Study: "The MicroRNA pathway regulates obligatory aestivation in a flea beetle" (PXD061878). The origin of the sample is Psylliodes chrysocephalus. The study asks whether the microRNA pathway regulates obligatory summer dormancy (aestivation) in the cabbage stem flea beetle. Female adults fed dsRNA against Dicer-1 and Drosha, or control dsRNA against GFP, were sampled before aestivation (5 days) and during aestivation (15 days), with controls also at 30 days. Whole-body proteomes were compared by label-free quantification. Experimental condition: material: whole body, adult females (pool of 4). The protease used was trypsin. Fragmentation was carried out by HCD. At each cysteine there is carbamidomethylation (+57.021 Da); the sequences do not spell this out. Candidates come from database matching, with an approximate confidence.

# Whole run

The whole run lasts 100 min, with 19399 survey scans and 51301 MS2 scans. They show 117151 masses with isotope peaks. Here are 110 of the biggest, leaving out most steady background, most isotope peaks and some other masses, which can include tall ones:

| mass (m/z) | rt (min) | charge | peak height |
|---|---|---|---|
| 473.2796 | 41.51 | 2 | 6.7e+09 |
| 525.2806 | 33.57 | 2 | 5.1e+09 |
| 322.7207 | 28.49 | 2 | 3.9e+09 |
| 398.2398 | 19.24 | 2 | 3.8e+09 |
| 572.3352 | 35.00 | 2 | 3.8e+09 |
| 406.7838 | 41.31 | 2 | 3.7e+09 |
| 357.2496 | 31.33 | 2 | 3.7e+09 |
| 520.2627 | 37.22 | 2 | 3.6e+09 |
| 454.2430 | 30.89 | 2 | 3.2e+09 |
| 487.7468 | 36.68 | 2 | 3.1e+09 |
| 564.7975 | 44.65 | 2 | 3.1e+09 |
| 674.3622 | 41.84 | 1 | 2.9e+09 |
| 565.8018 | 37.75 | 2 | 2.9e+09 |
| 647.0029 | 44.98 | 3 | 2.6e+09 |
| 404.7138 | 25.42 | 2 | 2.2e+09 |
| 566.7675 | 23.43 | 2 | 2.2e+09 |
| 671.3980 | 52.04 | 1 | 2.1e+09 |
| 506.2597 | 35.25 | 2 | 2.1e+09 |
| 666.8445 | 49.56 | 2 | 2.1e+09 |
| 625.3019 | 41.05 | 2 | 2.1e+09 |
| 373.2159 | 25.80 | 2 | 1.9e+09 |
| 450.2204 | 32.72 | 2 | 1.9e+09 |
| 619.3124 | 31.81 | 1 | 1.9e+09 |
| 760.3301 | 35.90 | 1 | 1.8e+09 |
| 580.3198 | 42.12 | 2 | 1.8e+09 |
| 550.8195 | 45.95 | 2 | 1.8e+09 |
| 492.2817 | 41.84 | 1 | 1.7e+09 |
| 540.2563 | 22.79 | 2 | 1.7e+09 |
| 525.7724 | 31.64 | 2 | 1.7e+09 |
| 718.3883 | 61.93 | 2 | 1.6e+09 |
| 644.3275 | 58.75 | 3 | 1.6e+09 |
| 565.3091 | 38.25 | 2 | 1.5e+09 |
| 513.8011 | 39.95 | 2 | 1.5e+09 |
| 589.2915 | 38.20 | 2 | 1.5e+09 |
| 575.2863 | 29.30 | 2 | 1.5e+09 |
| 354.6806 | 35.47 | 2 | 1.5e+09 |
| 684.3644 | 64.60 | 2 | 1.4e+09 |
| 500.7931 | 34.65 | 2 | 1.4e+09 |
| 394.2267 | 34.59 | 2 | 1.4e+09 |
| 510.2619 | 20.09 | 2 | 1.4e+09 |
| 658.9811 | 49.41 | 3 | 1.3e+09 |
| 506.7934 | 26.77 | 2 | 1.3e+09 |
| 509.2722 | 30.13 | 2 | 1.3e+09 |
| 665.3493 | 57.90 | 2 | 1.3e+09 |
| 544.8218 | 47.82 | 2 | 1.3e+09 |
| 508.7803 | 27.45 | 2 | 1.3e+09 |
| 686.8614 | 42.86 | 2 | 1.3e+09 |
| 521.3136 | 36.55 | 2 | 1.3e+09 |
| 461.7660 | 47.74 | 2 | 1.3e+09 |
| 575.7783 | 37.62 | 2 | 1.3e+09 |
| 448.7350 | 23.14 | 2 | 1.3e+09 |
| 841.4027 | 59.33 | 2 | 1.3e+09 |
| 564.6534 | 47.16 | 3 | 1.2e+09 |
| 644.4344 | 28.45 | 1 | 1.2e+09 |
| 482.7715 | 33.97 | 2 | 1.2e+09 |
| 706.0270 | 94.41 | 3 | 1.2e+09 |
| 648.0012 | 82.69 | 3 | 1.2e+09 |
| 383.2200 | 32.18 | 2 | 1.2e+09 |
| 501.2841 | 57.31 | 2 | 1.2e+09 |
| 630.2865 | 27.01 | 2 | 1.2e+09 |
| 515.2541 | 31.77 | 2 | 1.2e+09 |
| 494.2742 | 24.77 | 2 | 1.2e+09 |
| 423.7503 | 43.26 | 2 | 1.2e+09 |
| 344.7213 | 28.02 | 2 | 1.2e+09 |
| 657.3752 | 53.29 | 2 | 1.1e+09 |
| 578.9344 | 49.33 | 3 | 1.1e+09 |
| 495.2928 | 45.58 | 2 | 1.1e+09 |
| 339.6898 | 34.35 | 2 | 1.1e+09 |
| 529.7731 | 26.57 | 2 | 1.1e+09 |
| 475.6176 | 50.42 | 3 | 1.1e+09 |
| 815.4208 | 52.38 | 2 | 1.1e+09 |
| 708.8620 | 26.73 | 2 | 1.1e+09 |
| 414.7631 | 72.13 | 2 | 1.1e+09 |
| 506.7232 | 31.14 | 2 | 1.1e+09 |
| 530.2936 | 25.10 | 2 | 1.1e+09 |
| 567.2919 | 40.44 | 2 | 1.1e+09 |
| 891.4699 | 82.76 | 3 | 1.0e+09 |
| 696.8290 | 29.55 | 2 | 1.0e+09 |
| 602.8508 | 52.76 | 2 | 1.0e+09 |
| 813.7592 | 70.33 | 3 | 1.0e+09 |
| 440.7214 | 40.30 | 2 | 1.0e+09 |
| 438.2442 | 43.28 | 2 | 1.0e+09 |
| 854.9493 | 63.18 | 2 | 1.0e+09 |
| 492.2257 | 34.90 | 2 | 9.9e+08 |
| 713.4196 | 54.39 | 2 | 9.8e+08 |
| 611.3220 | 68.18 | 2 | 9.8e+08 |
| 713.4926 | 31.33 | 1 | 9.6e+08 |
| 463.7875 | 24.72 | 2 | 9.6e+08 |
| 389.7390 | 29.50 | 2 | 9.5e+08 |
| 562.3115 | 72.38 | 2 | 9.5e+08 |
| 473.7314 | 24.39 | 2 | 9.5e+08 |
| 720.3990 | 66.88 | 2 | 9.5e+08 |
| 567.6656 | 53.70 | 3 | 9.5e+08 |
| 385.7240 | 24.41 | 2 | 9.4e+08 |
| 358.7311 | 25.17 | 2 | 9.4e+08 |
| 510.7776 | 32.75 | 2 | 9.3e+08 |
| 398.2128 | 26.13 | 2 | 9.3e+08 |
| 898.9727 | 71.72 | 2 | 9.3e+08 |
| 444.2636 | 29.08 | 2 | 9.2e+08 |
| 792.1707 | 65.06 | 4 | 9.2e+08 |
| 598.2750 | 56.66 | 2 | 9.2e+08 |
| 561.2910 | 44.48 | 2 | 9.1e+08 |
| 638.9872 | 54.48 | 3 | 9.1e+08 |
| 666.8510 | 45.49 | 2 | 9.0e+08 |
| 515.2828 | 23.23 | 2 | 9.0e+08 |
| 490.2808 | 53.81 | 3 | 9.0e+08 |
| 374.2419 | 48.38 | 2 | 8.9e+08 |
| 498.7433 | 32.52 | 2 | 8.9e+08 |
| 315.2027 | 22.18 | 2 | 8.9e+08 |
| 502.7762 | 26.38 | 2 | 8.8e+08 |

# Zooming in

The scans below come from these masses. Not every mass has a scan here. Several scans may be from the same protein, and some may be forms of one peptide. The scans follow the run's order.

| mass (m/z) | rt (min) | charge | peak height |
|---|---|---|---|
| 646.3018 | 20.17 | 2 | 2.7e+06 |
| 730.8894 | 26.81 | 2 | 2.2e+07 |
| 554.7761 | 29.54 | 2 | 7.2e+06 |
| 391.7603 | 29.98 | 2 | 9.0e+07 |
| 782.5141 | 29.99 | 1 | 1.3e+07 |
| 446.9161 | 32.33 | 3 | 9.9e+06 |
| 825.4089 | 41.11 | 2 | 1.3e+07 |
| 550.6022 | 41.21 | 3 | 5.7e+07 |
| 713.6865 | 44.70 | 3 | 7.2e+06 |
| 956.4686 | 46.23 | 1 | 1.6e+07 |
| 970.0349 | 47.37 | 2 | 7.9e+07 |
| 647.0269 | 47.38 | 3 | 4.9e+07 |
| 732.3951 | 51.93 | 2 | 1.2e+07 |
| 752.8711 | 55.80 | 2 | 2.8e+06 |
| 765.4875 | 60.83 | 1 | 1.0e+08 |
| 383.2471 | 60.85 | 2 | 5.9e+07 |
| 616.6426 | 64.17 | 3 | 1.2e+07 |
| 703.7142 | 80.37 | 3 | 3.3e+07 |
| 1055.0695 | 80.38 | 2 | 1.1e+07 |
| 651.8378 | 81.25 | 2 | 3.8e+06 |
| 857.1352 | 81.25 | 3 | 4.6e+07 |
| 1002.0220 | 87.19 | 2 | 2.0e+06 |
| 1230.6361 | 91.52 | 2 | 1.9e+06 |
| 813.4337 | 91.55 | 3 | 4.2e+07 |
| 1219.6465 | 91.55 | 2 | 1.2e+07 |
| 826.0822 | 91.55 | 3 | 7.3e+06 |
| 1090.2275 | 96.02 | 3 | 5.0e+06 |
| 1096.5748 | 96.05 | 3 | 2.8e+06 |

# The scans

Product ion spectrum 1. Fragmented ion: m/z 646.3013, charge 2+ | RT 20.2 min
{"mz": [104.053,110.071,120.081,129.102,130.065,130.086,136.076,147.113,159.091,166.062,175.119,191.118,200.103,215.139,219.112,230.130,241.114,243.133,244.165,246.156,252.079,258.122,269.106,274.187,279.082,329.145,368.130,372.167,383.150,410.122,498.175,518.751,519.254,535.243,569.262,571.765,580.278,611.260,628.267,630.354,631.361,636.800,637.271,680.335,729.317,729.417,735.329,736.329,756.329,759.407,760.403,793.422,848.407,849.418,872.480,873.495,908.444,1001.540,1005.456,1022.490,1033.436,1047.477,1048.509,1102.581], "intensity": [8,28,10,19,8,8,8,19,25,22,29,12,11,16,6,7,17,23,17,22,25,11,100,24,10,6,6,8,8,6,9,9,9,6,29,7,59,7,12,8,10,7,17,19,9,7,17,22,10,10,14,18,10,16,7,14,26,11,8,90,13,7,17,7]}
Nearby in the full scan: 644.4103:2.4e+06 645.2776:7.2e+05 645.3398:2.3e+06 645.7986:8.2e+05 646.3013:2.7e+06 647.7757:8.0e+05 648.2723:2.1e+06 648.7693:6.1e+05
Sequence: MHNDIYNEVR at M+1 (99%)
From: Methionine aminopeptidase 2 (PSYICH_LOCUS2544, A0A9P0G9B6)
Marked peaks: 104.053 -> immonium M, 110.071 -> immonium H, 136.076 -> immonium Y, 175.119 -> y1, 241.114 -> a2, 269.106 -> b2, 274.187 -> y2, 383.150 -> b3, 498.175 -> b4, 571.765 -> y9-NH3^2, 580.278 -> y9^2, 611.260 -> b5, 680.335 -> y5, 793.422 -> y6, 908.444 -> y7, 1005.456 -> y8-NH3, 1022.490 -> y8

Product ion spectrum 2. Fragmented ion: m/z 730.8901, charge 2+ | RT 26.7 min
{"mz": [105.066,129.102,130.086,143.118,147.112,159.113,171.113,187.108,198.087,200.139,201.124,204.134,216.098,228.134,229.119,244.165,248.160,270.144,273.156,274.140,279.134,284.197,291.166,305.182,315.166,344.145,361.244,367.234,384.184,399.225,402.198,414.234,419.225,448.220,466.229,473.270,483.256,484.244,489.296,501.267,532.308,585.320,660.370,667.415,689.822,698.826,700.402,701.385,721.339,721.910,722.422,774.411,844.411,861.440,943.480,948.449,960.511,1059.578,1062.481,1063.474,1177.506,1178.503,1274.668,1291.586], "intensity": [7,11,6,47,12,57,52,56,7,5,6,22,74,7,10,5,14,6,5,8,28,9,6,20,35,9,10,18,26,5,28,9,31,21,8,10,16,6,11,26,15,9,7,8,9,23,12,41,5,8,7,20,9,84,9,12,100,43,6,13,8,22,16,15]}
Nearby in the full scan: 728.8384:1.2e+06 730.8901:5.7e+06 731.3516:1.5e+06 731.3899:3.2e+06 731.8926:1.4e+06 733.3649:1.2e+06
Sequence: SVSQVVSNQLNTGK (99%)
From: Cytochrome b-c1 complex subunit Rieske, mitochondrial (PSYICH_LOCUS13911, A0A9P0DAI0)
Marked peaks: 129.102 -> y1-H2O, 130.086 -> y1-NH3, 147.112 -> y1, 159.113 -> a2, 187.108 -> b2, 198.087 -> internal SQ-H2O, 200.139 -> internal QV-CO, 204.134 -> y2, 216.098 -> internal SQ, 228.134 -> internal QV, 274.140 -> b3, 305.182 -> y3, 315.166 -> internal VSQ, 384.184 -> b4-H2O, 402.198 -> b4, 414.234 -> internal VSQV, 419.225 -> y4, 473.270 -> a5, 483.256 -> b5-H2O, 484.244 -> b5-NH3, 501.267 -> b5, 532.308 -> y5, 585.320 -> y11-H2O^2, 660.370 -> y6, 774.411 -> y7, 844.411 -> y8-NH3, 861.440 -> y8, 943.480 -> y9-NH3, 960.511 -> y9, 1059.578 -> y10, 1274.668 -> y12
Probably co-isolated: AVLDDSCPNQLTK (2+, m/z 730.86): 171.113 -> b2, 248.160 -> y2, 284.197 -> b3, 361.244 -> y3, 399.225 -> b4, 700.402 -> y6, 1062.481 -> y9

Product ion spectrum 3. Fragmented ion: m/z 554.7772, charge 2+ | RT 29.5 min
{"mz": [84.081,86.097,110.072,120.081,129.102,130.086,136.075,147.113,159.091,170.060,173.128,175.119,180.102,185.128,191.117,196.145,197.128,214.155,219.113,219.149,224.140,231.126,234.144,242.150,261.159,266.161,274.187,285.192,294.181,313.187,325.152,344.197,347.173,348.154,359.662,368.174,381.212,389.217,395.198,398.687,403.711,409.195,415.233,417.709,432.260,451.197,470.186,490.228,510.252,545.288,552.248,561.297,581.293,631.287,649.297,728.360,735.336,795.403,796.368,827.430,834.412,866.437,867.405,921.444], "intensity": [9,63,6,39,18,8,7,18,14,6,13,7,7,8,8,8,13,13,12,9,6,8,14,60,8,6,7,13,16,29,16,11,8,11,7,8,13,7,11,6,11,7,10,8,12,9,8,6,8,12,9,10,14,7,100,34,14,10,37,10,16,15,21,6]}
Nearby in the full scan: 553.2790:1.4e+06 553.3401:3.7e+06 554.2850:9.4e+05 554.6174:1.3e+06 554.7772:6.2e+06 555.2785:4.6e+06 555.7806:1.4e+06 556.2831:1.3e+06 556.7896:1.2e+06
Sequence: AGLAFPTGCSK (99%)
From: Methionine aminopeptidase 2 (PSYICH_LOCUS2544, A0A9P0G9B6)
Marked peaks: 84.081 -> immonium K-NH3, 86.097 -> immonium L/I, 120.081 -> immonium F, 129.102 -> y1-H2O, 130.086 -> y1-NH3, 147.113 -> y1, 185.128 -> internal LA, 191.117 -> internal AF-CO, 214.155 -> a3, 219.113 -> internal AF, 224.140 -> b3-H2O, 234.144 -> y2, 242.150 -> b3, 285.192 -> a4, 313.187 -> b4, 325.152 -> y6^2, 389.217 -> internal GLAF, 398.687 -> y7^2, 451.197 -> y4, 510.252 -> y10-H2O^2, 552.248 -> y5, 631.287 -> y6-H2O, 649.297 -> y6, 796.368 -> y7, 867.405 -> y8
Probably co-isolated: KHPEENVVFAEFSK (3+, m/z 554.28): 266.161 -> b2, 381.212 -> y3, 581.293 -> y5, 728.360 -> y6, 827.430 -> y7, 834.412 -> b7

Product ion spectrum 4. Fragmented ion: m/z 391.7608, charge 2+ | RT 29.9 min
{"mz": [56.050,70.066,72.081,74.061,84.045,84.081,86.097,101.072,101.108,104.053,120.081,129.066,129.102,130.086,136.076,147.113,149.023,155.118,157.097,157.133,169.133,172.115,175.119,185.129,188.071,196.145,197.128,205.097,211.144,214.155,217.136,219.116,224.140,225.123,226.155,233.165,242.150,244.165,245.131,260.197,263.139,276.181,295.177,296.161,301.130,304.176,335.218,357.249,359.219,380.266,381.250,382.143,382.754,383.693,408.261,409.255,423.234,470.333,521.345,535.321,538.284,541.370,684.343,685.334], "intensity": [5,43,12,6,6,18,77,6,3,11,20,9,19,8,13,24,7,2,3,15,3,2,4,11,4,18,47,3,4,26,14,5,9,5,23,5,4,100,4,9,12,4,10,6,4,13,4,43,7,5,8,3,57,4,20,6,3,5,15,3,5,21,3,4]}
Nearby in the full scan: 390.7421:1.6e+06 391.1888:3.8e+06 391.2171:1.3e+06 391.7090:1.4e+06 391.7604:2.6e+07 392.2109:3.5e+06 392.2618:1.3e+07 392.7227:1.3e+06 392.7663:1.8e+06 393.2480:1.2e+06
Sequence: QIAILPK (98%)
From: Cytochrome b-c1 complex subunit Rieske, mitochondrial (PSYICH_LOCUS13911, A0A9P0DAI0)
Marked peaks: 70.066 -> immonium P, 84.045 -> immonium Q-NH3, 84.081 -> immonium K-NH3, 86.097 -> immonium L/I, 101.072 -> a1, 101.108 -> immonium K, 129.102 -> y1-H2O, 130.086 -> y1-NH3, 147.113 -> y1, 157.133 -> internal IA-CO, 185.129 -> internal IA, 211.144 -> internal LP, 214.155 -> a2, 224.140 -> b2-H2O, 225.123 -> b2-NH3, 226.155 -> y2-H2O, 242.150 -> b2, 244.165 -> y2, 295.177 -> b3-H2O, 296.161 -> b3-NH3, 357.249 -> y3, 382.754 -> p-H2O^2, 408.261 -> b4-H2O, 470.333 -> y4, 521.345 -> b5-H2O, 541.370 -> y5

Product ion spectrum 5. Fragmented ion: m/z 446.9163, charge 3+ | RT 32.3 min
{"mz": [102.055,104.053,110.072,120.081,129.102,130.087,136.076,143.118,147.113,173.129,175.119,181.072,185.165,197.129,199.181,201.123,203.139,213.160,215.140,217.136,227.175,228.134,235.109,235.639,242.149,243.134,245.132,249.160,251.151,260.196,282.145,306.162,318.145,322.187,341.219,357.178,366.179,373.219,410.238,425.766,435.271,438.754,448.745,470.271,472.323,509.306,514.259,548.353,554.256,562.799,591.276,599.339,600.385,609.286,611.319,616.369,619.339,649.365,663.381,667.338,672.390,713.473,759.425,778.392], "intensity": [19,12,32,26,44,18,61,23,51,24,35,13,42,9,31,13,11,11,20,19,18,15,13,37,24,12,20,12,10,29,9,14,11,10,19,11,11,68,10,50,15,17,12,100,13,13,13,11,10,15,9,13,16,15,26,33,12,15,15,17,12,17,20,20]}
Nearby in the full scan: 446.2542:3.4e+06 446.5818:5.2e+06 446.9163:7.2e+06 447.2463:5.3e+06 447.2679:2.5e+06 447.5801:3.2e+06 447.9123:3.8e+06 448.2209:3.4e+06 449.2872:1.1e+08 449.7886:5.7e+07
Sequence: MLKPASVPGYFK at M+1 (95%)
From: Cytochrome b-c1 complex subunit Rieske, mitochondrial (PSYICH_LOCUS13911, A0A9P0DAI0)
Marked peaks: 104.053 -> immonium M, 120.081 -> immonium F, 129.102 -> y1-H2O, 130.087 -> y1-NH3, 136.076 -> immonium Y, 147.113 -> y1, 217.136 -> a2, 235.639 -> b4^2, 245.132 -> b2, 306.162 -> y5^2, 318.145 -> internal PGY, 373.219 -> b3, 470.271 -> b4, 514.259 -> y4, 611.319 -> y5

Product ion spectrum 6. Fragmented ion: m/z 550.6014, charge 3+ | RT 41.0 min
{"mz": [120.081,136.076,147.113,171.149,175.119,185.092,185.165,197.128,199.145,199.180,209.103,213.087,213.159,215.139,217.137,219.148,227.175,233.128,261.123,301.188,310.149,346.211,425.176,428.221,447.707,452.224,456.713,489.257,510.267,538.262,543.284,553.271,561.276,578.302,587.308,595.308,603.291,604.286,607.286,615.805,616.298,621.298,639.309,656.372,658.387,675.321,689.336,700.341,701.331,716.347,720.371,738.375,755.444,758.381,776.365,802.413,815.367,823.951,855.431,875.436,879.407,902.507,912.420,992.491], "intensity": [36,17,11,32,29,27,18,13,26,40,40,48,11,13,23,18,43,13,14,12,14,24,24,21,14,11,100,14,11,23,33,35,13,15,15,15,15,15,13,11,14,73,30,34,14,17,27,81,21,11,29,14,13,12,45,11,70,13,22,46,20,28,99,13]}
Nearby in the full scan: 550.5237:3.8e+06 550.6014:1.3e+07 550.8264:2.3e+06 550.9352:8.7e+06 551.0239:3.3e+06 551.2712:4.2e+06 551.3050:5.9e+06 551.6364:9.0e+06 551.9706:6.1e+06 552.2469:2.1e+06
Sequence: AHTDITVPDFTNYR (99%)
From: Cytochrome b-c1 complex subunit Rieske, mitochondrial (PSYICH_LOCUS13911, A0A9P0DAI0)
Marked peaks: 120.081 -> immonium F, 136.076 -> immonium Y, 175.119 -> y1, 185.092 -> internal PD-CO, 197.128 -> internal VP, 209.103 -> b2, 213.087 -> internal PD, 215.139 -> internal IT, 310.149 -> b3, 425.176 -> b4, 447.707 -> y7-H2O^2, 452.224 -> y3, 456.713 -> y7^2, 510.267 -> a5, 538.262 -> b5, 553.271 -> y4, 621.298 -> b6-H2O, 639.309 -> b6, 700.341 -> y5, 720.371 -> b7-H2O, 738.375 -> b7, 815.367 -> y6, 912.420 -> y7

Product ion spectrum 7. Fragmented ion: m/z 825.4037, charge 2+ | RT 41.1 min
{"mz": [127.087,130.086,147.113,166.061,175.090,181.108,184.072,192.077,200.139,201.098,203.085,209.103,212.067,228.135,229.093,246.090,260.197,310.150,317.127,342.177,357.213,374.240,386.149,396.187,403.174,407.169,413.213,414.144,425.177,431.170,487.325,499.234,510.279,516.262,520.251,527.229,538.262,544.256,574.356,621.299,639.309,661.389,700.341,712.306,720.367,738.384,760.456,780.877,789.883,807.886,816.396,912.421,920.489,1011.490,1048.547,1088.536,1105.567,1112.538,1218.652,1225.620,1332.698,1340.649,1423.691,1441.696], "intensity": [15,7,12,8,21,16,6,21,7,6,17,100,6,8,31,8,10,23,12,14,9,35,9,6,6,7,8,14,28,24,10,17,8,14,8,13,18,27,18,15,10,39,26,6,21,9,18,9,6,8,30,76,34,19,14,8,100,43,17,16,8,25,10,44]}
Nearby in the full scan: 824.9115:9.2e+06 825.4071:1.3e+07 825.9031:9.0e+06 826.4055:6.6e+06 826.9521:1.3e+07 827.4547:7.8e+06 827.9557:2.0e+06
The same neutral mass as scan 6, in a different charge state and at about the same time. Shared peaks include that scan's b2, b3, b4, b5, b6, b7, y5 and y7.
Sequence: AHTDITVPDFTNYR (99%)
From: Cytochrome b-c1 complex subunit Rieske, mitochondrial (PSYICH_LOCUS13911, A0A9P0DAI0)
Marked peaks: 181.108 -> a2, 209.103 -> b2, 310.150 -> b3, 407.169 -> b4-H2O, 425.177 -> b4, 520.251 -> b5-H2O, 538.262 -> b5, 621.299 -> b6-H2O, 639.309 -> b6, 700.341 -> y5, 720.367 -> b7-H2O, 738.384 -> b7, 780.877 -> y13-H2O^2, 789.883 -> y13^2, 816.396 -> p-H2O^2, 912.421 -> y7, 1011.490 -> y8, 1112.538 -> y9, 1225.620 -> y10, 1340.649 -> y11, 1423.691 -> y12-H2O, 1441.696 -> y12

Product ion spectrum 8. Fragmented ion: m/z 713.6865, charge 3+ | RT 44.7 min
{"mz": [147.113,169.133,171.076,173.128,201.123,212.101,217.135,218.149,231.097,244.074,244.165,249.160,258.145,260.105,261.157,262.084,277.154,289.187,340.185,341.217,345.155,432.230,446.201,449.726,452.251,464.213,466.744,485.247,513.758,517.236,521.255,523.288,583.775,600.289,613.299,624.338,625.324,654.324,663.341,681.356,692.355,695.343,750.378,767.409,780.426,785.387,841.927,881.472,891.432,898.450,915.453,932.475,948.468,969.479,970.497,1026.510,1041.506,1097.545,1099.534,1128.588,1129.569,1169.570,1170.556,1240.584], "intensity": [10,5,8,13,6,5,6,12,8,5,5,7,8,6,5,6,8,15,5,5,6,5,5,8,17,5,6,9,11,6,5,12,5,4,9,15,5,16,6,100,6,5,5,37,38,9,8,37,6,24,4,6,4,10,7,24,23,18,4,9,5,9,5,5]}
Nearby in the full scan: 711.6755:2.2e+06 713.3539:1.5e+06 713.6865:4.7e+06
Sequence: KNFTYLMAGACTVGTAYAAK at M+1 (99%)
From: Cytochrome b-c1 complex subunit Rieske, mitochondrial (PSYICH_LOCUS13911, A0A9P0DAI0)
Marked peaks: 147.113 -> y1, 201.123 -> y2-NH3, 218.149 -> y2, 244.074 -> internal CT-H2O, 249.160 -> internal YL-CO, 258.145 -> internal TVG, 260.105 -> internal MAG, 262.084 -> internal CT, 277.154 -> internal YL, 289.187 -> y3, 432.230 -> y9-H2O^2, 449.726 -> b7^2, 452.251 -> y4, 485.247 -> b8^2, 513.758 -> b9^2, 521.255 -> y10^2, 523.288 -> y5, 624.338 -> y6, 654.324 -> b5, 663.341 -> y7-H2O, 681.356 -> y7, 750.378 -> b6-NH3, 767.409 -> b6, 780.426 -> y8, 881.472 -> y9, 898.450 -> b7, 969.479 -> b8, 1026.510 -> b9, 1041.506 -> y10, 1097.545 -> b10, 1169.570 -> y12

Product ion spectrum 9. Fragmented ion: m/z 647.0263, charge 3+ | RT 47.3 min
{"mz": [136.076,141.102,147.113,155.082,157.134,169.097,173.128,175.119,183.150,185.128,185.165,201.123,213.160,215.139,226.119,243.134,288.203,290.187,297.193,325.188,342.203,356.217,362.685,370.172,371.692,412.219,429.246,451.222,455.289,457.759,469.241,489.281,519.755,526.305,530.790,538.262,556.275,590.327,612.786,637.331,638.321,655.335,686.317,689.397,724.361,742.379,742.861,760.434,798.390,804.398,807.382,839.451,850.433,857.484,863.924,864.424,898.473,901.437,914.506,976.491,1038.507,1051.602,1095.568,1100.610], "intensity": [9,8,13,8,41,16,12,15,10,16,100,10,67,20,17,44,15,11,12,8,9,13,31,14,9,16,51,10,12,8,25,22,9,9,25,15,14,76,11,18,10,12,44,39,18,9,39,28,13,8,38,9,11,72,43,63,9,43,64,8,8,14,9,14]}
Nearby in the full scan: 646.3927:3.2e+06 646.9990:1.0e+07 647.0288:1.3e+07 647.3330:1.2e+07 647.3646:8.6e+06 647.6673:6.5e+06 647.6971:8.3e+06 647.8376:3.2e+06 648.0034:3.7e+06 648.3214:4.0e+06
Sequence: ALPTGNVSVSVGPAVTSQVR (90%)
From: Cytochrome b-c1 complex subunit Rieske, mitochondrial (PSYICH_LOCUS13911, A0A9P0DAI0)
Marked peaks: 157.134 -> a2, 175.119 -> y1, 185.128 -> b2, 226.119 -> internal GPA, 325.188 -> internal VGPA, 370.172 -> internal PTGN, 429.246 -> y8^2, 457.759 -> y9^2, 469.241 -> internal PTGNV, 489.281 -> y4, 556.275 -> internal PTGNVS, 590.327 -> y5, 689.397 -> y6, 760.434 -> y7, 857.484 -> y8, 914.506 -> y9, 1100.610 -> y11

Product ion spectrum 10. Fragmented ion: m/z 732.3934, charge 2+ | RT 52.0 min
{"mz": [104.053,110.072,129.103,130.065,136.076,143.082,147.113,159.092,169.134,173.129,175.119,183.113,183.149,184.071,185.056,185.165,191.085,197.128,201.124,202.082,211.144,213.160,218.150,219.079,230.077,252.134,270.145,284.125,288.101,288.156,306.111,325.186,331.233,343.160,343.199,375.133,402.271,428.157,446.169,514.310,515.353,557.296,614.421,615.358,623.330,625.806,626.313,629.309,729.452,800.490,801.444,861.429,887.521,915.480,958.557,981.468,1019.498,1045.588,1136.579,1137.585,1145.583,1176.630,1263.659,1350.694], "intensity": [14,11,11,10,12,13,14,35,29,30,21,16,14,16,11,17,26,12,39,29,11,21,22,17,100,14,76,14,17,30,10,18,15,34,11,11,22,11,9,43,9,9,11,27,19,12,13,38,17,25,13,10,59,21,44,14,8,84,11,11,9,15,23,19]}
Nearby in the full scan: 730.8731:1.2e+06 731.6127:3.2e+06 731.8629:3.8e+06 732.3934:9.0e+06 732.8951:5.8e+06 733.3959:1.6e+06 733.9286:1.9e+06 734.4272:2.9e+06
Sequence: ISSMSASADVLALAK (99%)
From: Cytochrome b-c1 complex subunit Rieske, mitochondrial (PSYICH_LOCUS13911, A0A9P0DAI0)
Marked peaks: 104.053 -> immonium M, 129.103 -> y1-H2O, 147.113 -> y1, 173.129 -> a2, 183.113 -> b2-H2O, 185.165 -> internal VL-CO, 191.085 -> internal SM-CO, 201.124 -> b2, 213.160 -> internal VL, 218.150 -> y2, 219.079 -> internal SM, 270.145 -> b3-H2O, 288.101 -> internal SSM-H2O, 288.156 -> b3, 306.111 -> internal SSM, 331.233 -> y3, 402.271 -> y4, 515.353 -> y5, 614.421 -> y6, 623.330 -> y13-H2O^2, 729.452 -> y7, 800.490 -> y8, 887.521 -> y9, 958.557 -> y10, 1045.588 -> y11, 1176.630 -> y12, 1263.659 -> y13, 1350.694 -> y14

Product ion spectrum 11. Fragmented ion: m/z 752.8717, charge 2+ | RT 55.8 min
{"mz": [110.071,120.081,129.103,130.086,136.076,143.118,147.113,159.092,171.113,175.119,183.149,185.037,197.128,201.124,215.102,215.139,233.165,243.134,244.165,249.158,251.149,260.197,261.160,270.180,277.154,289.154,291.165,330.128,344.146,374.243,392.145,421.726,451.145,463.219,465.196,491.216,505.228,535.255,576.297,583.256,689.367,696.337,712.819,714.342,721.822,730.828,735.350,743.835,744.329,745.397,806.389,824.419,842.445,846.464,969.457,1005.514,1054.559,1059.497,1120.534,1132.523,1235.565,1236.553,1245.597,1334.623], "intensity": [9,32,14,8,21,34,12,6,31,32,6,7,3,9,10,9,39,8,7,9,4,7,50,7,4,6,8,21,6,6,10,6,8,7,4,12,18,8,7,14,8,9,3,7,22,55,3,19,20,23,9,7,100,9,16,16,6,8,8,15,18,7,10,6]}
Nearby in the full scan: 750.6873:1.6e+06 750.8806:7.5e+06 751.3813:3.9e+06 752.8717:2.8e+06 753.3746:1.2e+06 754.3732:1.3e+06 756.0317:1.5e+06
Sequence: GIVDDYPPLCDIK (99%)
From: Methionine aminopeptidase 2 (PSYICH_LOCUS2544, A0A9P0G9B6)
Marked peaks: 129.103 -> y1-H2O, 130.086 -> y1-NH3, 136.076 -> immonium Y, 143.118 -> a2, 147.113 -> y1, 171.113 -> b2, 260.197 -> y2, 270.180 -> b3, 330.128 -> internal VDD, 421.726 -> y7^2, 535.255 -> y4, 583.256 -> internal PPLCD, 696.337 -> internal PPLCDI, 745.397 -> y6, 842.445 -> y7, 1005.514 -> y8, 1120.534 -> y9, 1235.565 -> y10, 1334.623 -> y11

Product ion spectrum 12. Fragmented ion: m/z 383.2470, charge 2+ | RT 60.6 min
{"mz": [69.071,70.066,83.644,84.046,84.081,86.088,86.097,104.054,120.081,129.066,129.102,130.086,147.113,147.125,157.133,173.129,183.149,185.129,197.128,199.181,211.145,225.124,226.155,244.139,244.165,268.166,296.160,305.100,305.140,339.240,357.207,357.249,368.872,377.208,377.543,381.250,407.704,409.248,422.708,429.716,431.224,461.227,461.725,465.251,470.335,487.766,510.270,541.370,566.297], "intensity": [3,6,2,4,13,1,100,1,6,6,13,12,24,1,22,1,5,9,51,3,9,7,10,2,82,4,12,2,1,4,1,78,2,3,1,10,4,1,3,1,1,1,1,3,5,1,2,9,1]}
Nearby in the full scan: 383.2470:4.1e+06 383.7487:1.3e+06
Compared with scan 4, the neutral mass is about 17.03 Da lighter. Shared peaks include scan 4's y1, y2, y3, y4 and y5. Moved by the same mass: scan 4's b2 to 225.124.
Sequence: [Gln->pyro-Glu]-QIAILPK (98%)
From: Cytochrome b-c1 complex subunit Rieske, mitochondrial (PSYICH_LOCUS13911, A0A9P0DAI0)
Marked peaks: 70.066 -> immonium P, 84.046 -> a1, 84.081 -> immonium K-NH3, 86.097 -> immonium L/I, 129.102 -> y1-H2O, 130.086 -> y1-NH3, 147.113 -> y1, 157.133 -> internal IA-CO, 183.149 -> internal LP-CO, 185.129 -> internal IA, 197.128 -> a2, 211.145 -> internal LP, 225.124 -> b2, 226.155 -> y2-H2O, 244.165 -> y2, 268.166 -> a3, 296.160 -> b3, 339.240 -> y3-H2O, 357.249 -> y3, 381.250 -> a4, 409.248 -> b4, 470.335 -> y4, 541.370 -> y5

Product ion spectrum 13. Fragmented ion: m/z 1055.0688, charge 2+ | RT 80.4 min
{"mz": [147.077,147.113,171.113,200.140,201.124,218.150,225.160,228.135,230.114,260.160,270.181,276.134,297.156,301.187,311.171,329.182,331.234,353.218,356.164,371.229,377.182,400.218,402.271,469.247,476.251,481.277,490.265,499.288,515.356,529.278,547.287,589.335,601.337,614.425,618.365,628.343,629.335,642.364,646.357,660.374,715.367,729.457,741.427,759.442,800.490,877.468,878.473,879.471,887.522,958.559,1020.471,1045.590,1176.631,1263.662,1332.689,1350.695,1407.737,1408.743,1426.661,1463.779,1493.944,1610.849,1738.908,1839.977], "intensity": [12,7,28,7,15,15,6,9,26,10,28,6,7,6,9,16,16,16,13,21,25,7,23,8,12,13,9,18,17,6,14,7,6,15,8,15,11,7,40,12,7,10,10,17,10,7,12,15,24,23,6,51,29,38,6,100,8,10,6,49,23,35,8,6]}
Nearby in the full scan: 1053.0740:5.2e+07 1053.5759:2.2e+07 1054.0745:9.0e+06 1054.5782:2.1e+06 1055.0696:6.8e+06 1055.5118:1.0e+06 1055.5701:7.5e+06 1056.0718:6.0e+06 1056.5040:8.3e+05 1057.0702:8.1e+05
Relative to scan 10, this peptide measures about 645.35 Da heavier. Shared peaks include that scan's y7, y8, y9, y10, y11, y12, y13 and y14.
Sequence: AVVTQFISSMSASADVLALAK (99%)
From: Cytochrome b-c1 complex subunit Rieske, mitochondrial (PSYICH_LOCUS13911, A0A9P0DAI0)
Marked peaks: 147.113 -> y1, 171.113 -> b2, 200.140 -> y2-H2O, 201.124 -> y2-NH3, 218.150 -> y2, 230.114 -> internal TQ, 270.181 -> b3, 276.134 -> internal QF, 311.171 -> internal VTQ-H2O, 329.182 -> internal VTQ, 331.234 -> y3, 353.218 -> b4-H2O, 371.229 -> b4, 377.182 -> internal TQF, 402.271 -> y4, 476.251 -> internal VTQF, 481.277 -> b5-H2O, 490.265 -> internal TQFI, 499.288 -> b5, 515.356 -> y5, 614.425 -> y6, 618.365 -> a6, 628.343 -> b6-H2O, 629.335 -> b6-NH3, 646.357 -> b6, 729.457 -> y7, 741.427 -> b7-H2O, 759.442 -> b7, 800.490 -> y8, 887.522 -> y9, 958.559 -> y10, 1045.590 -> y11, 1176.631 -> y12, 1263.662 -> y13, 1332.689 -> y14-H2O, 1350.695 -> y14, 1463.779 -> y15, 1610.849 -> y16, 1738.908 -> y17

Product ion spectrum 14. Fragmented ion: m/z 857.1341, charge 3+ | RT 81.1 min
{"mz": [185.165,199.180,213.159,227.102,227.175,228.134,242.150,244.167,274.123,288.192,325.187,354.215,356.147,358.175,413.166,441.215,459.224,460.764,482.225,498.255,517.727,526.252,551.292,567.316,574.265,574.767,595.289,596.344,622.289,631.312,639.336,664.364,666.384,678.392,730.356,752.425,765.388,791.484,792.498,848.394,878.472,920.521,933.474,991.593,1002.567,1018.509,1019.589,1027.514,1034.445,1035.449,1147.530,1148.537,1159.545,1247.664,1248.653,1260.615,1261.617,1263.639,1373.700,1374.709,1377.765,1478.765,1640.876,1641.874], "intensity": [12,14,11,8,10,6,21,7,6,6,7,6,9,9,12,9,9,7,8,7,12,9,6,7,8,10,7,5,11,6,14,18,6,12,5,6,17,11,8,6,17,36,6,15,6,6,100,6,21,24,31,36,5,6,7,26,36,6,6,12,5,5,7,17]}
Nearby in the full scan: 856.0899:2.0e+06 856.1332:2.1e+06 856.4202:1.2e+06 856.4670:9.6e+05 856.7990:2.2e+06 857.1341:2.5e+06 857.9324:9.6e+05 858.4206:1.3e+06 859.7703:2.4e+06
Sequence: KGPAPLNLEVPPYTYPEEGLLIVG at M+3 (90%)
From: Cytochrome b-c1 complex subunit Rieske, mitochondrial (PSYICH_LOCUS13911, A0A9P0DAI0)
Marked peaks: 288.192 -> y3, 325.187 -> internal PLN, 354.215 -> b4, 356.147 -> internal PEE, 358.175 -> internal PPY, 413.166 -> internal PEEG, 459.224 -> internal PPYT, 460.764 -> b9^2, 526.252 -> internal PEEGL, 567.316 -> internal PLNLE, 622.289 -> internal PPYTY, 639.336 -> internal PEEGLL, 666.384 -> internal PLNLEV, 678.392 -> b7, 791.484 -> b8, 920.521 -> b9, 991.593 -> a10, 1002.567 -> b10-NH3, 1018.509 -> b19-NH3^2, 1019.589 -> b10, 1640.876 -> b15, 1641.874 -> b15+i

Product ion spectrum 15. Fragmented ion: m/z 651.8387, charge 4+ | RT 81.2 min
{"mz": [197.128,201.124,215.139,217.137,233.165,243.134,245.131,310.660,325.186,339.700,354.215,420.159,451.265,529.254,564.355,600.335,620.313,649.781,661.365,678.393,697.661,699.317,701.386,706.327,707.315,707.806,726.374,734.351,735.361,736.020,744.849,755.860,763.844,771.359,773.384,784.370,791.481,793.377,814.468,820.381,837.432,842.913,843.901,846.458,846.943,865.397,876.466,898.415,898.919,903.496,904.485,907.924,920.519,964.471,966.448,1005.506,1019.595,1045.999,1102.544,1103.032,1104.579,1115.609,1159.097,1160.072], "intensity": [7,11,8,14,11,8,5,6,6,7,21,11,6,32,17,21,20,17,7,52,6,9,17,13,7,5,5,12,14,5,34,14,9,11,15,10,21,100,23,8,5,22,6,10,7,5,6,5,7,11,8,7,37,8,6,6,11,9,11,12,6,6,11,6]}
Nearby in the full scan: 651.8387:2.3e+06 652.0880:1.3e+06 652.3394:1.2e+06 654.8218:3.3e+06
Sequence: KGPAPLNLEVPPYTYPEEGLLIVG and a potassium ion in place of a proton (+37.956 Da), position not fixed by the fragments (40%); else none of these (60%)
From: Cytochrome b-c1 complex subunit Rieske, mitochondrial (PSYICH_LOCUS13911, A0A9P0DAI0), if the peptide is right
Marked peaks: 325.186 -> internal PLN, 339.700 -> b7^2, 354.215 -> b4, 451.265 -> b5, 564.355 -> b6, 661.365 -> b7-NH3, 678.393 -> b7, 791.481 -> b8, 903.496 -> b9-NH3, 920.519 -> b9, 964.471 -> y9, 1019.595 -> b10, 1045.999 -> b19^2, 1102.544 -> b20^2, 1159.097 -> b21^2

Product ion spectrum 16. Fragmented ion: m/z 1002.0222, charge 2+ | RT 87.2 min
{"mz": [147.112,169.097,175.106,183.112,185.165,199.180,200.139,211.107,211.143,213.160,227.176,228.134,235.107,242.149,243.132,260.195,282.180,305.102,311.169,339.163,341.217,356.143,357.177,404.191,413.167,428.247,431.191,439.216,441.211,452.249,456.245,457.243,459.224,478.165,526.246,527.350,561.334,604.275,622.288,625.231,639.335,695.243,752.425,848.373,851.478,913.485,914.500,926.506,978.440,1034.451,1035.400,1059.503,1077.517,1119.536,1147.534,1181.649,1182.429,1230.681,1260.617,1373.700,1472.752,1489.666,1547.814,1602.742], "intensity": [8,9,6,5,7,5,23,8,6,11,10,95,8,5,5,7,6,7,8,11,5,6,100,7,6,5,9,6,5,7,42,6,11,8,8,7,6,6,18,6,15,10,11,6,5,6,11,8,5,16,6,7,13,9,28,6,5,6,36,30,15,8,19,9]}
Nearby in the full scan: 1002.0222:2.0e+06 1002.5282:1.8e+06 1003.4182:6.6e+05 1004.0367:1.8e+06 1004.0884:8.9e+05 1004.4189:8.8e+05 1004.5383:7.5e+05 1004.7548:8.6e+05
Sequence: NLEVPPYTYPEEGLLIVG (85%); else none of these (15%)
From: Cytochrome b-c1 complex subunit Rieske, mitochondrial (PSYICH_LOCUS13911, A0A9P0DAI0)
Marked peaks: 175.106 -> y2, 185.165 -> internal IV-CO, 199.180 -> internal LL-CO, 200.139 -> a2, 211.107 -> b2-NH3, 213.160 -> internal IV, 227.176 -> internal LL, 228.134 -> b2, 243.132 -> internal LE, 339.163 -> b3-H2O, 356.143 -> internal PEE, 357.177 -> b3, 413.167 -> internal PEEG, 428.247 -> a4, 439.216 -> b4-NH3, 456.245 -> b4, 457.243 -> internal VPPY, 459.224 -> internal PPYT, 526.246 -> internal PEEGL, 926.506 -> y9, 1059.503 -> b9-H2O, 1077.517 -> b9, 1489.666 -> b13, 1547.814 -> y14, 1602.742 -> b14

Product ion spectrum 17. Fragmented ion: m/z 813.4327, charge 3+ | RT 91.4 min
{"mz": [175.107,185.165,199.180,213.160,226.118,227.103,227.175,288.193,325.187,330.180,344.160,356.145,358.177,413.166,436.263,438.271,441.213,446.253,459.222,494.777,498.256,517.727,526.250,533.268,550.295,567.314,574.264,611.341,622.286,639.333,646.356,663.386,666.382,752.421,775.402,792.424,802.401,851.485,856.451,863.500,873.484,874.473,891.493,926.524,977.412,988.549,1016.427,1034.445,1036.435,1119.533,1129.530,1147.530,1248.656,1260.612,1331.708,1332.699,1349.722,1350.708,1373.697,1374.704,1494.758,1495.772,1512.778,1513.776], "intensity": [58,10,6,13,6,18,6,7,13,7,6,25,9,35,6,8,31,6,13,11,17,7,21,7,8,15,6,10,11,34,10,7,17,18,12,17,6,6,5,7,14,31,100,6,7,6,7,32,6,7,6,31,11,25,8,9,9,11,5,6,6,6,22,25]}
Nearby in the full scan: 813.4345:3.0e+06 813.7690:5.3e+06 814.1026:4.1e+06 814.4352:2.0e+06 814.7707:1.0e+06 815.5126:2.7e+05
Against scan 16, this peptide measures about 435.25 Da heavier. Recurring here: that scan's y2 and y9. Moved by the same mass: that scan's b2 to 663.386 (b7 here), b3 to 792.424 (b8 here), b4 to 891.493 (b9 here), b9 to 1512.778 (b14 here).
Sequence: GPAPLNLEVPPYTYPEEGLLIVG (99%)
From: Cytochrome b-c1 complex subunit Rieske, mitochondrial (PSYICH_LOCUS13911, A0A9P0DAI0)
Marked peaks: 175.107 -> y2, 226.118 -> b3, 288.193 -> y3, 325.187 -> internal PLN, 356.145 -> internal PEE, 358.177 -> internal PPY, 413.166 -> internal PEEG, 436.263 -> b5, 438.271 -> internal PLNL, 459.222 -> internal PPYT, 526.250 -> internal PEEGL, 533.268 -> b6-NH3, 550.295 -> b6, 567.314 -> internal PLNLE, 622.286 -> internal PPYTY, 639.333 -> internal PEEGLL, 646.356 -> b7-NH3, 663.386 -> b7, 666.382 -> internal PLNLEV, 775.402 -> b8-NH3, 792.424 -> b8, 863.500 -> a9, 873.484 -> b9-H2O, 874.473 -> b9-NH3, 891.493 -> b9, 926.524 -> y9, 988.549 -> b10, 1248.656 -> b12, 1331.708 -> b13-H2O, 1332.699 -> b13-NH3, 1349.722 -> b13, 1494.758 -> b14-H2O, 1495.772 -> b14-NH3, 1512.778 -> b14, 1513.776 -> b14+i

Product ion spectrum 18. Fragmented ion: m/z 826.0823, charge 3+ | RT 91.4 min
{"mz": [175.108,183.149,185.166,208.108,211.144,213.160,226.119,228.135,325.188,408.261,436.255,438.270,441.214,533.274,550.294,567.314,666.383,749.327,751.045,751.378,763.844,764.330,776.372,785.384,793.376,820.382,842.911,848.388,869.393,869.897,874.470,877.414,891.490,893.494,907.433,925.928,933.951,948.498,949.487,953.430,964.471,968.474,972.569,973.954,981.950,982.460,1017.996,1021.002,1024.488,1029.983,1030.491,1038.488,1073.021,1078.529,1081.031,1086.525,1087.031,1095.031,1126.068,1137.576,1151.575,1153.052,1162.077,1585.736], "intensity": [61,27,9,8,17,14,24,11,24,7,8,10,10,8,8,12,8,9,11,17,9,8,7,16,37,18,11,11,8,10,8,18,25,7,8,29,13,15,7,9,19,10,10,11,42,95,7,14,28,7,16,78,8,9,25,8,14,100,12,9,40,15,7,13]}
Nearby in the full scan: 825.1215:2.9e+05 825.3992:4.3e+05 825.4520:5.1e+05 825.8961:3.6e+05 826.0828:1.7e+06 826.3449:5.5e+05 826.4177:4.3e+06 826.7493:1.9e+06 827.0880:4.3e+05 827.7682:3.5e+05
Sequence: GPAPLNLEVPPYTYPEEGLLIVG and a calcium ion in place of two protons (+37.947 Da), position not fixed by the fragments (40%); else none of these (60%)
From: Cytochrome b-c1 complex subunit Rieske, mitochondrial (PSYICH_LOCUS13911, A0A9P0DAI0), if the peptide is right
Marked peaks: 175.108 -> y2, 208.108 -> b3-H2O, 226.119 -> b3, 408.261 -> a5, 436.255 -> b5, 533.274 -> b6-NH3, 550.294 -> b6, 751.045 -> y20^3, 751.378 -> y20^3+i, 874.470 -> b9-NH3, 891.490 -> b9, 964.471 -> y9, 1585.736 -> y14

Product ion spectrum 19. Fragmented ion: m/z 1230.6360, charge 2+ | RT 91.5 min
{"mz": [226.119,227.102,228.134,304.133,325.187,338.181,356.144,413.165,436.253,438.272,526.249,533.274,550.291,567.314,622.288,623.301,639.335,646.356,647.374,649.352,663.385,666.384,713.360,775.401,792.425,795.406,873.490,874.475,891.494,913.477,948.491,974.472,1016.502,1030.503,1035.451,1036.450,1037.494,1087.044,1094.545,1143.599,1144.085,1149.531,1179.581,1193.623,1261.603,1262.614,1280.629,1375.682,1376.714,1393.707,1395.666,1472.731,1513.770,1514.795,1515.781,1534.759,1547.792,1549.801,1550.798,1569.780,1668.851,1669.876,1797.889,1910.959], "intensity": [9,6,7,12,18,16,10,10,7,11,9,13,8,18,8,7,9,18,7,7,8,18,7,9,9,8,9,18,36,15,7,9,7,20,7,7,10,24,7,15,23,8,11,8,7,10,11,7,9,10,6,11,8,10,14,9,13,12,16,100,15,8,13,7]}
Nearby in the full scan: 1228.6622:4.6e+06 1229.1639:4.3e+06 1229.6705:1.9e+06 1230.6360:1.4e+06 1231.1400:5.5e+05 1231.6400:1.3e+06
Sequence: GPAPLNLEVPPYTYPEEGLLIVG and a sodium ion in place of a proton (+21.982 Da), position not fixed by the fragments (40%); else none of these (60%)
From: Cytochrome b-c1 complex subunit Rieske, mitochondrial (PSYICH_LOCUS13911, A0A9P0DAI0), if the peptide is right
Marked peaks: 226.119 -> b3, 325.187 -> internal PLN, 436.253 -> b5, 438.272 -> internal PLNL, 533.274 -> b6-NH3, 550.291 -> b6, 567.314 -> internal PLNLE, 622.288 -> internal PPYTY, 646.356 -> b7-NH3, 663.385 -> b7, 666.384 -> internal PLNLEV, 775.401 -> b8-NH3, 792.425 -> b8, 873.490 -> b9-H2O, 874.475 -> b9-NH3, 891.494 -> b9, 948.491 -> y9, 1375.682 -> y12, 1472.731 -> y13, 1569.780 -> y14, 1668.851 -> y15, 1797.889 -> y16, 1910.959 -> y17

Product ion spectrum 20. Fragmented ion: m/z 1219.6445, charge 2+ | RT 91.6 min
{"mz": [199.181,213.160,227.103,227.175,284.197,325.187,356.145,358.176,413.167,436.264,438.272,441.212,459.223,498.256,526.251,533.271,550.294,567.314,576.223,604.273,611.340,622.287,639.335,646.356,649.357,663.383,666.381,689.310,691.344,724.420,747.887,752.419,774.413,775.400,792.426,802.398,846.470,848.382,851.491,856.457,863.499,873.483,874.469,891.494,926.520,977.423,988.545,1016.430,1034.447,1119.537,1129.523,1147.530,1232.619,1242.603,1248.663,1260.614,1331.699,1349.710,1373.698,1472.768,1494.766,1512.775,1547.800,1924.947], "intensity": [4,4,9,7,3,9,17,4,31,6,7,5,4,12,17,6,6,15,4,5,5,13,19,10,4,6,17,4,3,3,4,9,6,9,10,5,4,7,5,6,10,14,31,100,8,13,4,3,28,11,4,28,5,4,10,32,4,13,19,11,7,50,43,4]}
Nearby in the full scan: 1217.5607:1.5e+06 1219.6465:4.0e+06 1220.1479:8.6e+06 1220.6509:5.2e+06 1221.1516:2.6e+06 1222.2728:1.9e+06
Same neutral mass as scan 17, at another charge and at about the same time. The peaks in common include scan 17's b7, b8, b9, b10, b12, b13, b14 and y9.
Sequence: GPAPLNLEVPPYTYPEEGLLIVG (90%)
From: Cytochrome b-c1 complex subunit Rieske, mitochondrial (PSYICH_LOCUS13911, A0A9P0DAI0)
Marked peaks: 199.181 -> internal LL-CO, 213.160 -> internal IV, 227.103 -> internal PE, 227.175 -> internal LL, 284.197 -> internal GLL, 325.187 -> internal PLN, 356.145 -> internal PEE, 358.176 -> internal PPY, 413.167 -> internal PEEG, 438.272 -> internal PLNL, 459.223 -> internal PPYT, 526.251 -> internal PEEGL, 533.271 -> b6-NH3, 550.294 -> b6, 567.314 -> internal PLNLE, 622.287 -> internal PPYTY, 639.335 -> internal PEEGLL, 646.356 -> b7-NH3, 663.383 -> b7, 666.381 -> internal PLNLEV, 774.413 -> b8-H2O, 775.400 -> b8-NH3, 792.426 -> b8, 863.499 -> a9, 873.483 -> b9-H2O, 874.469 -> b9-NH3, 891.494 -> b9, 926.520 -> y9, 988.545 -> b10, 1248.663 -> b12, 1331.699 -> b13-H2O, 1349.710 -> b13, 1494.766 -> b14-H2O, 1512.775 -> b14, 1547.800 -> y14, 1924.947 -> b18

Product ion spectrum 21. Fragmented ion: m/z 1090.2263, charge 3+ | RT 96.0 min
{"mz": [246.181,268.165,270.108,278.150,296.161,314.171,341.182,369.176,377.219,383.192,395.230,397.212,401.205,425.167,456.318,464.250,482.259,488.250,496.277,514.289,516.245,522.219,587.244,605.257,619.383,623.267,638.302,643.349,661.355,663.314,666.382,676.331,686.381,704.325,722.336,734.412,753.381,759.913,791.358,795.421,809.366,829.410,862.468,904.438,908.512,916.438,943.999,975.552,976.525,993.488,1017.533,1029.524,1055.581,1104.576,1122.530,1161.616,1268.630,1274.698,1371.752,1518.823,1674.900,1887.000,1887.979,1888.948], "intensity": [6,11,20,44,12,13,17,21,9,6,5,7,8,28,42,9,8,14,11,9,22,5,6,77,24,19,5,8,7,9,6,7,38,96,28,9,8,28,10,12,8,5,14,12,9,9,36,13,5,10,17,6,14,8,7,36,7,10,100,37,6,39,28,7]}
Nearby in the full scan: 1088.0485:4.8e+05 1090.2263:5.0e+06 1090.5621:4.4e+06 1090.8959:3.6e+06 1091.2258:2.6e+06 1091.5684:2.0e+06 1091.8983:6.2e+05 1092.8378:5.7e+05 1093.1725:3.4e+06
Sequence: [Gln->pyro-Glu]-QTDPPTVSIAELFPDGVFPIGEIQDYPLVK (99%)
From: Methionine aminopeptidase 2 (PSYICH_LOCUS2544, A0A9P0G9B6)
Marked peaks: 246.181 -> y2, 268.165 -> internal PIG, 270.108 -> internal PDG, 278.150 -> internal PPT-H2O, 296.161 -> internal PPT, 314.171 -> internal IAE, 369.176 -> internal PDGV, 395.230 -> internal PPTV, 401.205 -> internal SIAE, 425.167 -> b4, 456.318 -> y4, 482.259 -> internal PPTVS, 516.245 -> internal PDGVF, 522.219 -> b5, 605.257 -> b6-H2O, 619.383 -> y5, 623.267 -> b6, 686.381 -> y12^2, 704.325 -> b7-H2O, 722.336 -> b7, 734.412 -> y6, 759.913 -> y13^2, 791.358 -> b8-H2O, 809.366 -> b8, 862.468 -> y7, 904.438 -> b9-H2O, 943.999 -> y17^2, 975.552 -> y8, 993.488 -> b10, 1017.533 -> y18^2, 1122.530 -> b11, 1161.616 -> y10, 1274.698 -> y11, 1371.752 -> y12, 1518.823 -> y13, 1674.900 -> y15, 1887.000 -> y17

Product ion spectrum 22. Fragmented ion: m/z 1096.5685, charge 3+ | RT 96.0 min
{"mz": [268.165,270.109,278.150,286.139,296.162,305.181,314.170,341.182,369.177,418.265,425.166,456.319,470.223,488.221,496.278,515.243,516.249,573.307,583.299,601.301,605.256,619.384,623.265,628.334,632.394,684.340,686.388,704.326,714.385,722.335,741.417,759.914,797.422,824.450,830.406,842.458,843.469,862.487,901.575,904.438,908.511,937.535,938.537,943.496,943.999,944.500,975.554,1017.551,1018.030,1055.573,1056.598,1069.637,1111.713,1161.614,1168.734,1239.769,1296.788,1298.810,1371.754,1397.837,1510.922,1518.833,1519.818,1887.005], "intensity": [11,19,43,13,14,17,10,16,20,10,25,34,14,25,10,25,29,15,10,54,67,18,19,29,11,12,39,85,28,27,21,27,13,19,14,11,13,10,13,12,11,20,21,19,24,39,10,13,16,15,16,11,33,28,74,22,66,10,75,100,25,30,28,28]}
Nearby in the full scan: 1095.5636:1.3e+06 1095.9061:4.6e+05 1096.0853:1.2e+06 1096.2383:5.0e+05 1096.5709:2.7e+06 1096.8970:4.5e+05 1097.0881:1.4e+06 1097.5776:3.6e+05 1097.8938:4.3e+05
Sequence: QTDPPTVSIAELFPDGVFPIGEIQDYPLVK at M+2 (75%); else Q[Deamidated]TDPPTVSIAELFPDGVFPIGEIQDYPLVK at M+1 (15%)
From: Methionine aminopeptidase 2 (PSYICH_LOCUS2544, A0A9P0G9B6)
Marked peaks (best match): 268.165 -> internal PIG, 270.109 -> internal PDG, 278.150 -> internal PPT-H2O, 296.162 -> internal PPT, 314.170 -> internal IAE, 369.177 -> internal PDGV, 425.166 -> b4-NH3, 456.319 -> y4, 516.249 -> internal PDGVF, 619.384 -> y5, 623.265 -> b6-NH3, 686.388 -> y12^2, 722.335 -> b7-NH3, 759.914 -> y13^2, 943.999 -> y17^2, 944.500 -> y17^2+i, 975.554 -> y8, 1017.551 -> y18^2, 1161.614 -> y10, 1371.754 -> y12, 1518.833 -> y13, 1519.818 -> y28-H2O^2, 1887.005 -> y17

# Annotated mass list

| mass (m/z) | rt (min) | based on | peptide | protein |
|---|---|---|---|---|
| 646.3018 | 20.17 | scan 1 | MHNDIYNEVR at M+1 | Methionine aminopeptidase 2 (A0A9P0G9B6) |
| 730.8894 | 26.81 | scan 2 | SVSQVVSNQLNTGK | Cytochrome b-c1 complex subunit Rieske, mitochondrial (A0A9P0DAI0) |
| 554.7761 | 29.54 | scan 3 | AGLAFPTGCSK | Methionine aminopeptidase 2 (A0A9P0G9B6) |
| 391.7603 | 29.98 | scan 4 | QIAILPK | Cytochrome b-c1 complex subunit Rieske, mitochondrial (A0A9P0DAI0) |
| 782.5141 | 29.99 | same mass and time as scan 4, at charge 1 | QIAILPK | Cytochrome b-c1 complex subunit Rieske, mitochondrial (A0A9P0DAI0) |
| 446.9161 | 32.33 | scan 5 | MLKPASVPGYFK at M+1 | Cytochrome b-c1 complex subunit Rieske, mitochondrial (A0A9P0DAI0) |
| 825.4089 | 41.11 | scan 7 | AHTDITVPDFTNYR | Cytochrome b-c1 complex subunit Rieske, mitochondrial (A0A9P0DAI0) |
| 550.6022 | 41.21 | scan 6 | AHTDITVPDFTNYR | Cytochrome b-c1 complex subunit Rieske, mitochondrial (A0A9P0DAI0) |
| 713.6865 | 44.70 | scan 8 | KNFTYLMAGACTVGTAYAAK at M+1 | Cytochrome b-c1 complex subunit Rieske, mitochondrial (A0A9P0DAI0) |
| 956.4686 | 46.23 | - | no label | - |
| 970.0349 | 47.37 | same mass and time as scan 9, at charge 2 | ALPTGNVSVSVGPAVTSQVR | Cytochrome b-c1 complex subunit Rieske, mitochondrial (A0A9P0DAI0) |
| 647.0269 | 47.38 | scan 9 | ALPTGNVSVSVGPAVTSQVR | Cytochrome b-c1 complex subunit Rieske, mitochondrial (A0A9P0DAI0) |
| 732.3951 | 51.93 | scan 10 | ISSMSASADVLALAK | Cytochrome b-c1 complex subunit Rieske, mitochondrial (A0A9P0DAI0) |
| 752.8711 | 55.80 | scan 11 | GIVDDYPPLCDIK | Methionine aminopeptidase 2 (A0A9P0G9B6) |
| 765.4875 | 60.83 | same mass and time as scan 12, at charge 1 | [Gln->pyro-Glu]-QIAILPK | Cytochrome b-c1 complex subunit Rieske, mitochondrial (A0A9P0DAI0) |
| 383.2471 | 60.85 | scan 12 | [Gln->pyro-Glu]-QIAILPK | Cytochrome b-c1 complex subunit Rieske, mitochondrial (A0A9P0DAI0) |
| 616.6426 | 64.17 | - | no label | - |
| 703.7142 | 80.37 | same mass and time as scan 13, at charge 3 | AVVTQFISSMSASADVLALAK | Cytochrome b-c1 complex subunit Rieske, mitochondrial (A0A9P0DAI0) |
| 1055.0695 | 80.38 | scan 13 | AVVTQFISSMSASADVLALAK | Cytochrome b-c1 complex subunit Rieske, mitochondrial (A0A9P0DAI0) |
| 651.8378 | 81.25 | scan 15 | KGPAPLNLEVPPYTYPEEGLLIVG with a potassium ion in place of a proton (+37.956 Da) (unlocalised) (only a guess) | Cytochrome b-c1 complex subunit Rieske, mitochondrial (A0A9P0DAI0), if the peptide is right |
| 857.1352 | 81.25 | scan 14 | KGPAPLNLEVPPYTYPEEGLLIVG at M+3 | Cytochrome b-c1 complex subunit Rieske, mitochondrial (A0A9P0DAI0) |
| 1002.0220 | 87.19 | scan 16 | NLEVPPYTYPEEGLLIVG | Cytochrome b-c1 complex subunit Rieske, mitochondrial (A0A9P0DAI0) |
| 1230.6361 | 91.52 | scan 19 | GPAPLNLEVPPYTYPEEGLLIVG with a sodium ion in place of a proton (+21.982 Da); the site is not settled (only a guess) | Cytochrome b-c1 complex subunit Rieske, mitochondrial (A0A9P0DAI0), if the peptide is right |
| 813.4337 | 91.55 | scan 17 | GPAPLNLEVPPYTYPEEGLLIVG | Cytochrome b-c1 complex subunit Rieske, mitochondrial (A0A9P0DAI0) |
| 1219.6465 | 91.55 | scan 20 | GPAPLNLEVPPYTYPEEGLLIVG | Cytochrome b-c1 complex subunit Rieske, mitochondrial (A0A9P0DAI0) |
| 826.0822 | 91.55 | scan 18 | GPAPLNLEVPPYTYPEEGLLIVG plus a calcium ion in place of two protons (+37.947 Da), site not determined (only a guess) | Cytochrome b-c1 complex subunit Rieske, mitochondrial (A0A9P0DAI0), if the peptide is right |
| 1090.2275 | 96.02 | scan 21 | [Gln->pyro-Glu]-QTDPPTVSIAELFPDGVFPIGEIQDYPLVK | Methionine aminopeptidase 2 (A0A9P0G9B6) |
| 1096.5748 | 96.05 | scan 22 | QTDPPTVSIAELFPDGVFPIGEIQDYPLVK at M+2 (uncertain) | Methionine aminopeptidase 2 (A0A9P0G9B6) |

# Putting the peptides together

- Scans 1, 3, 11, 21 and 22: 4 peptides of Methionine aminopeptidase 2 (PSYICH_LOCUS2544, A0A9P0G9B6). These scans cover residues 101-130, 150-159, 204-214 and 428-440 of its 467 residues.
- Scans 2, 4, 5, 6, 7, 8, 9, 10, 12, 13, 14, 16, 17 and 20: 11 peptides of Cytochrome b-c1 complex subunit Rieske, mitochondrial (PSYICH_LOCUS13911, A0A9P0DAI0). These scans cover residues 1-33, 52-71, 73-86, 105-145 and 245-268 of its 268 residues. Scans 15, 18 and 19 may belong here too.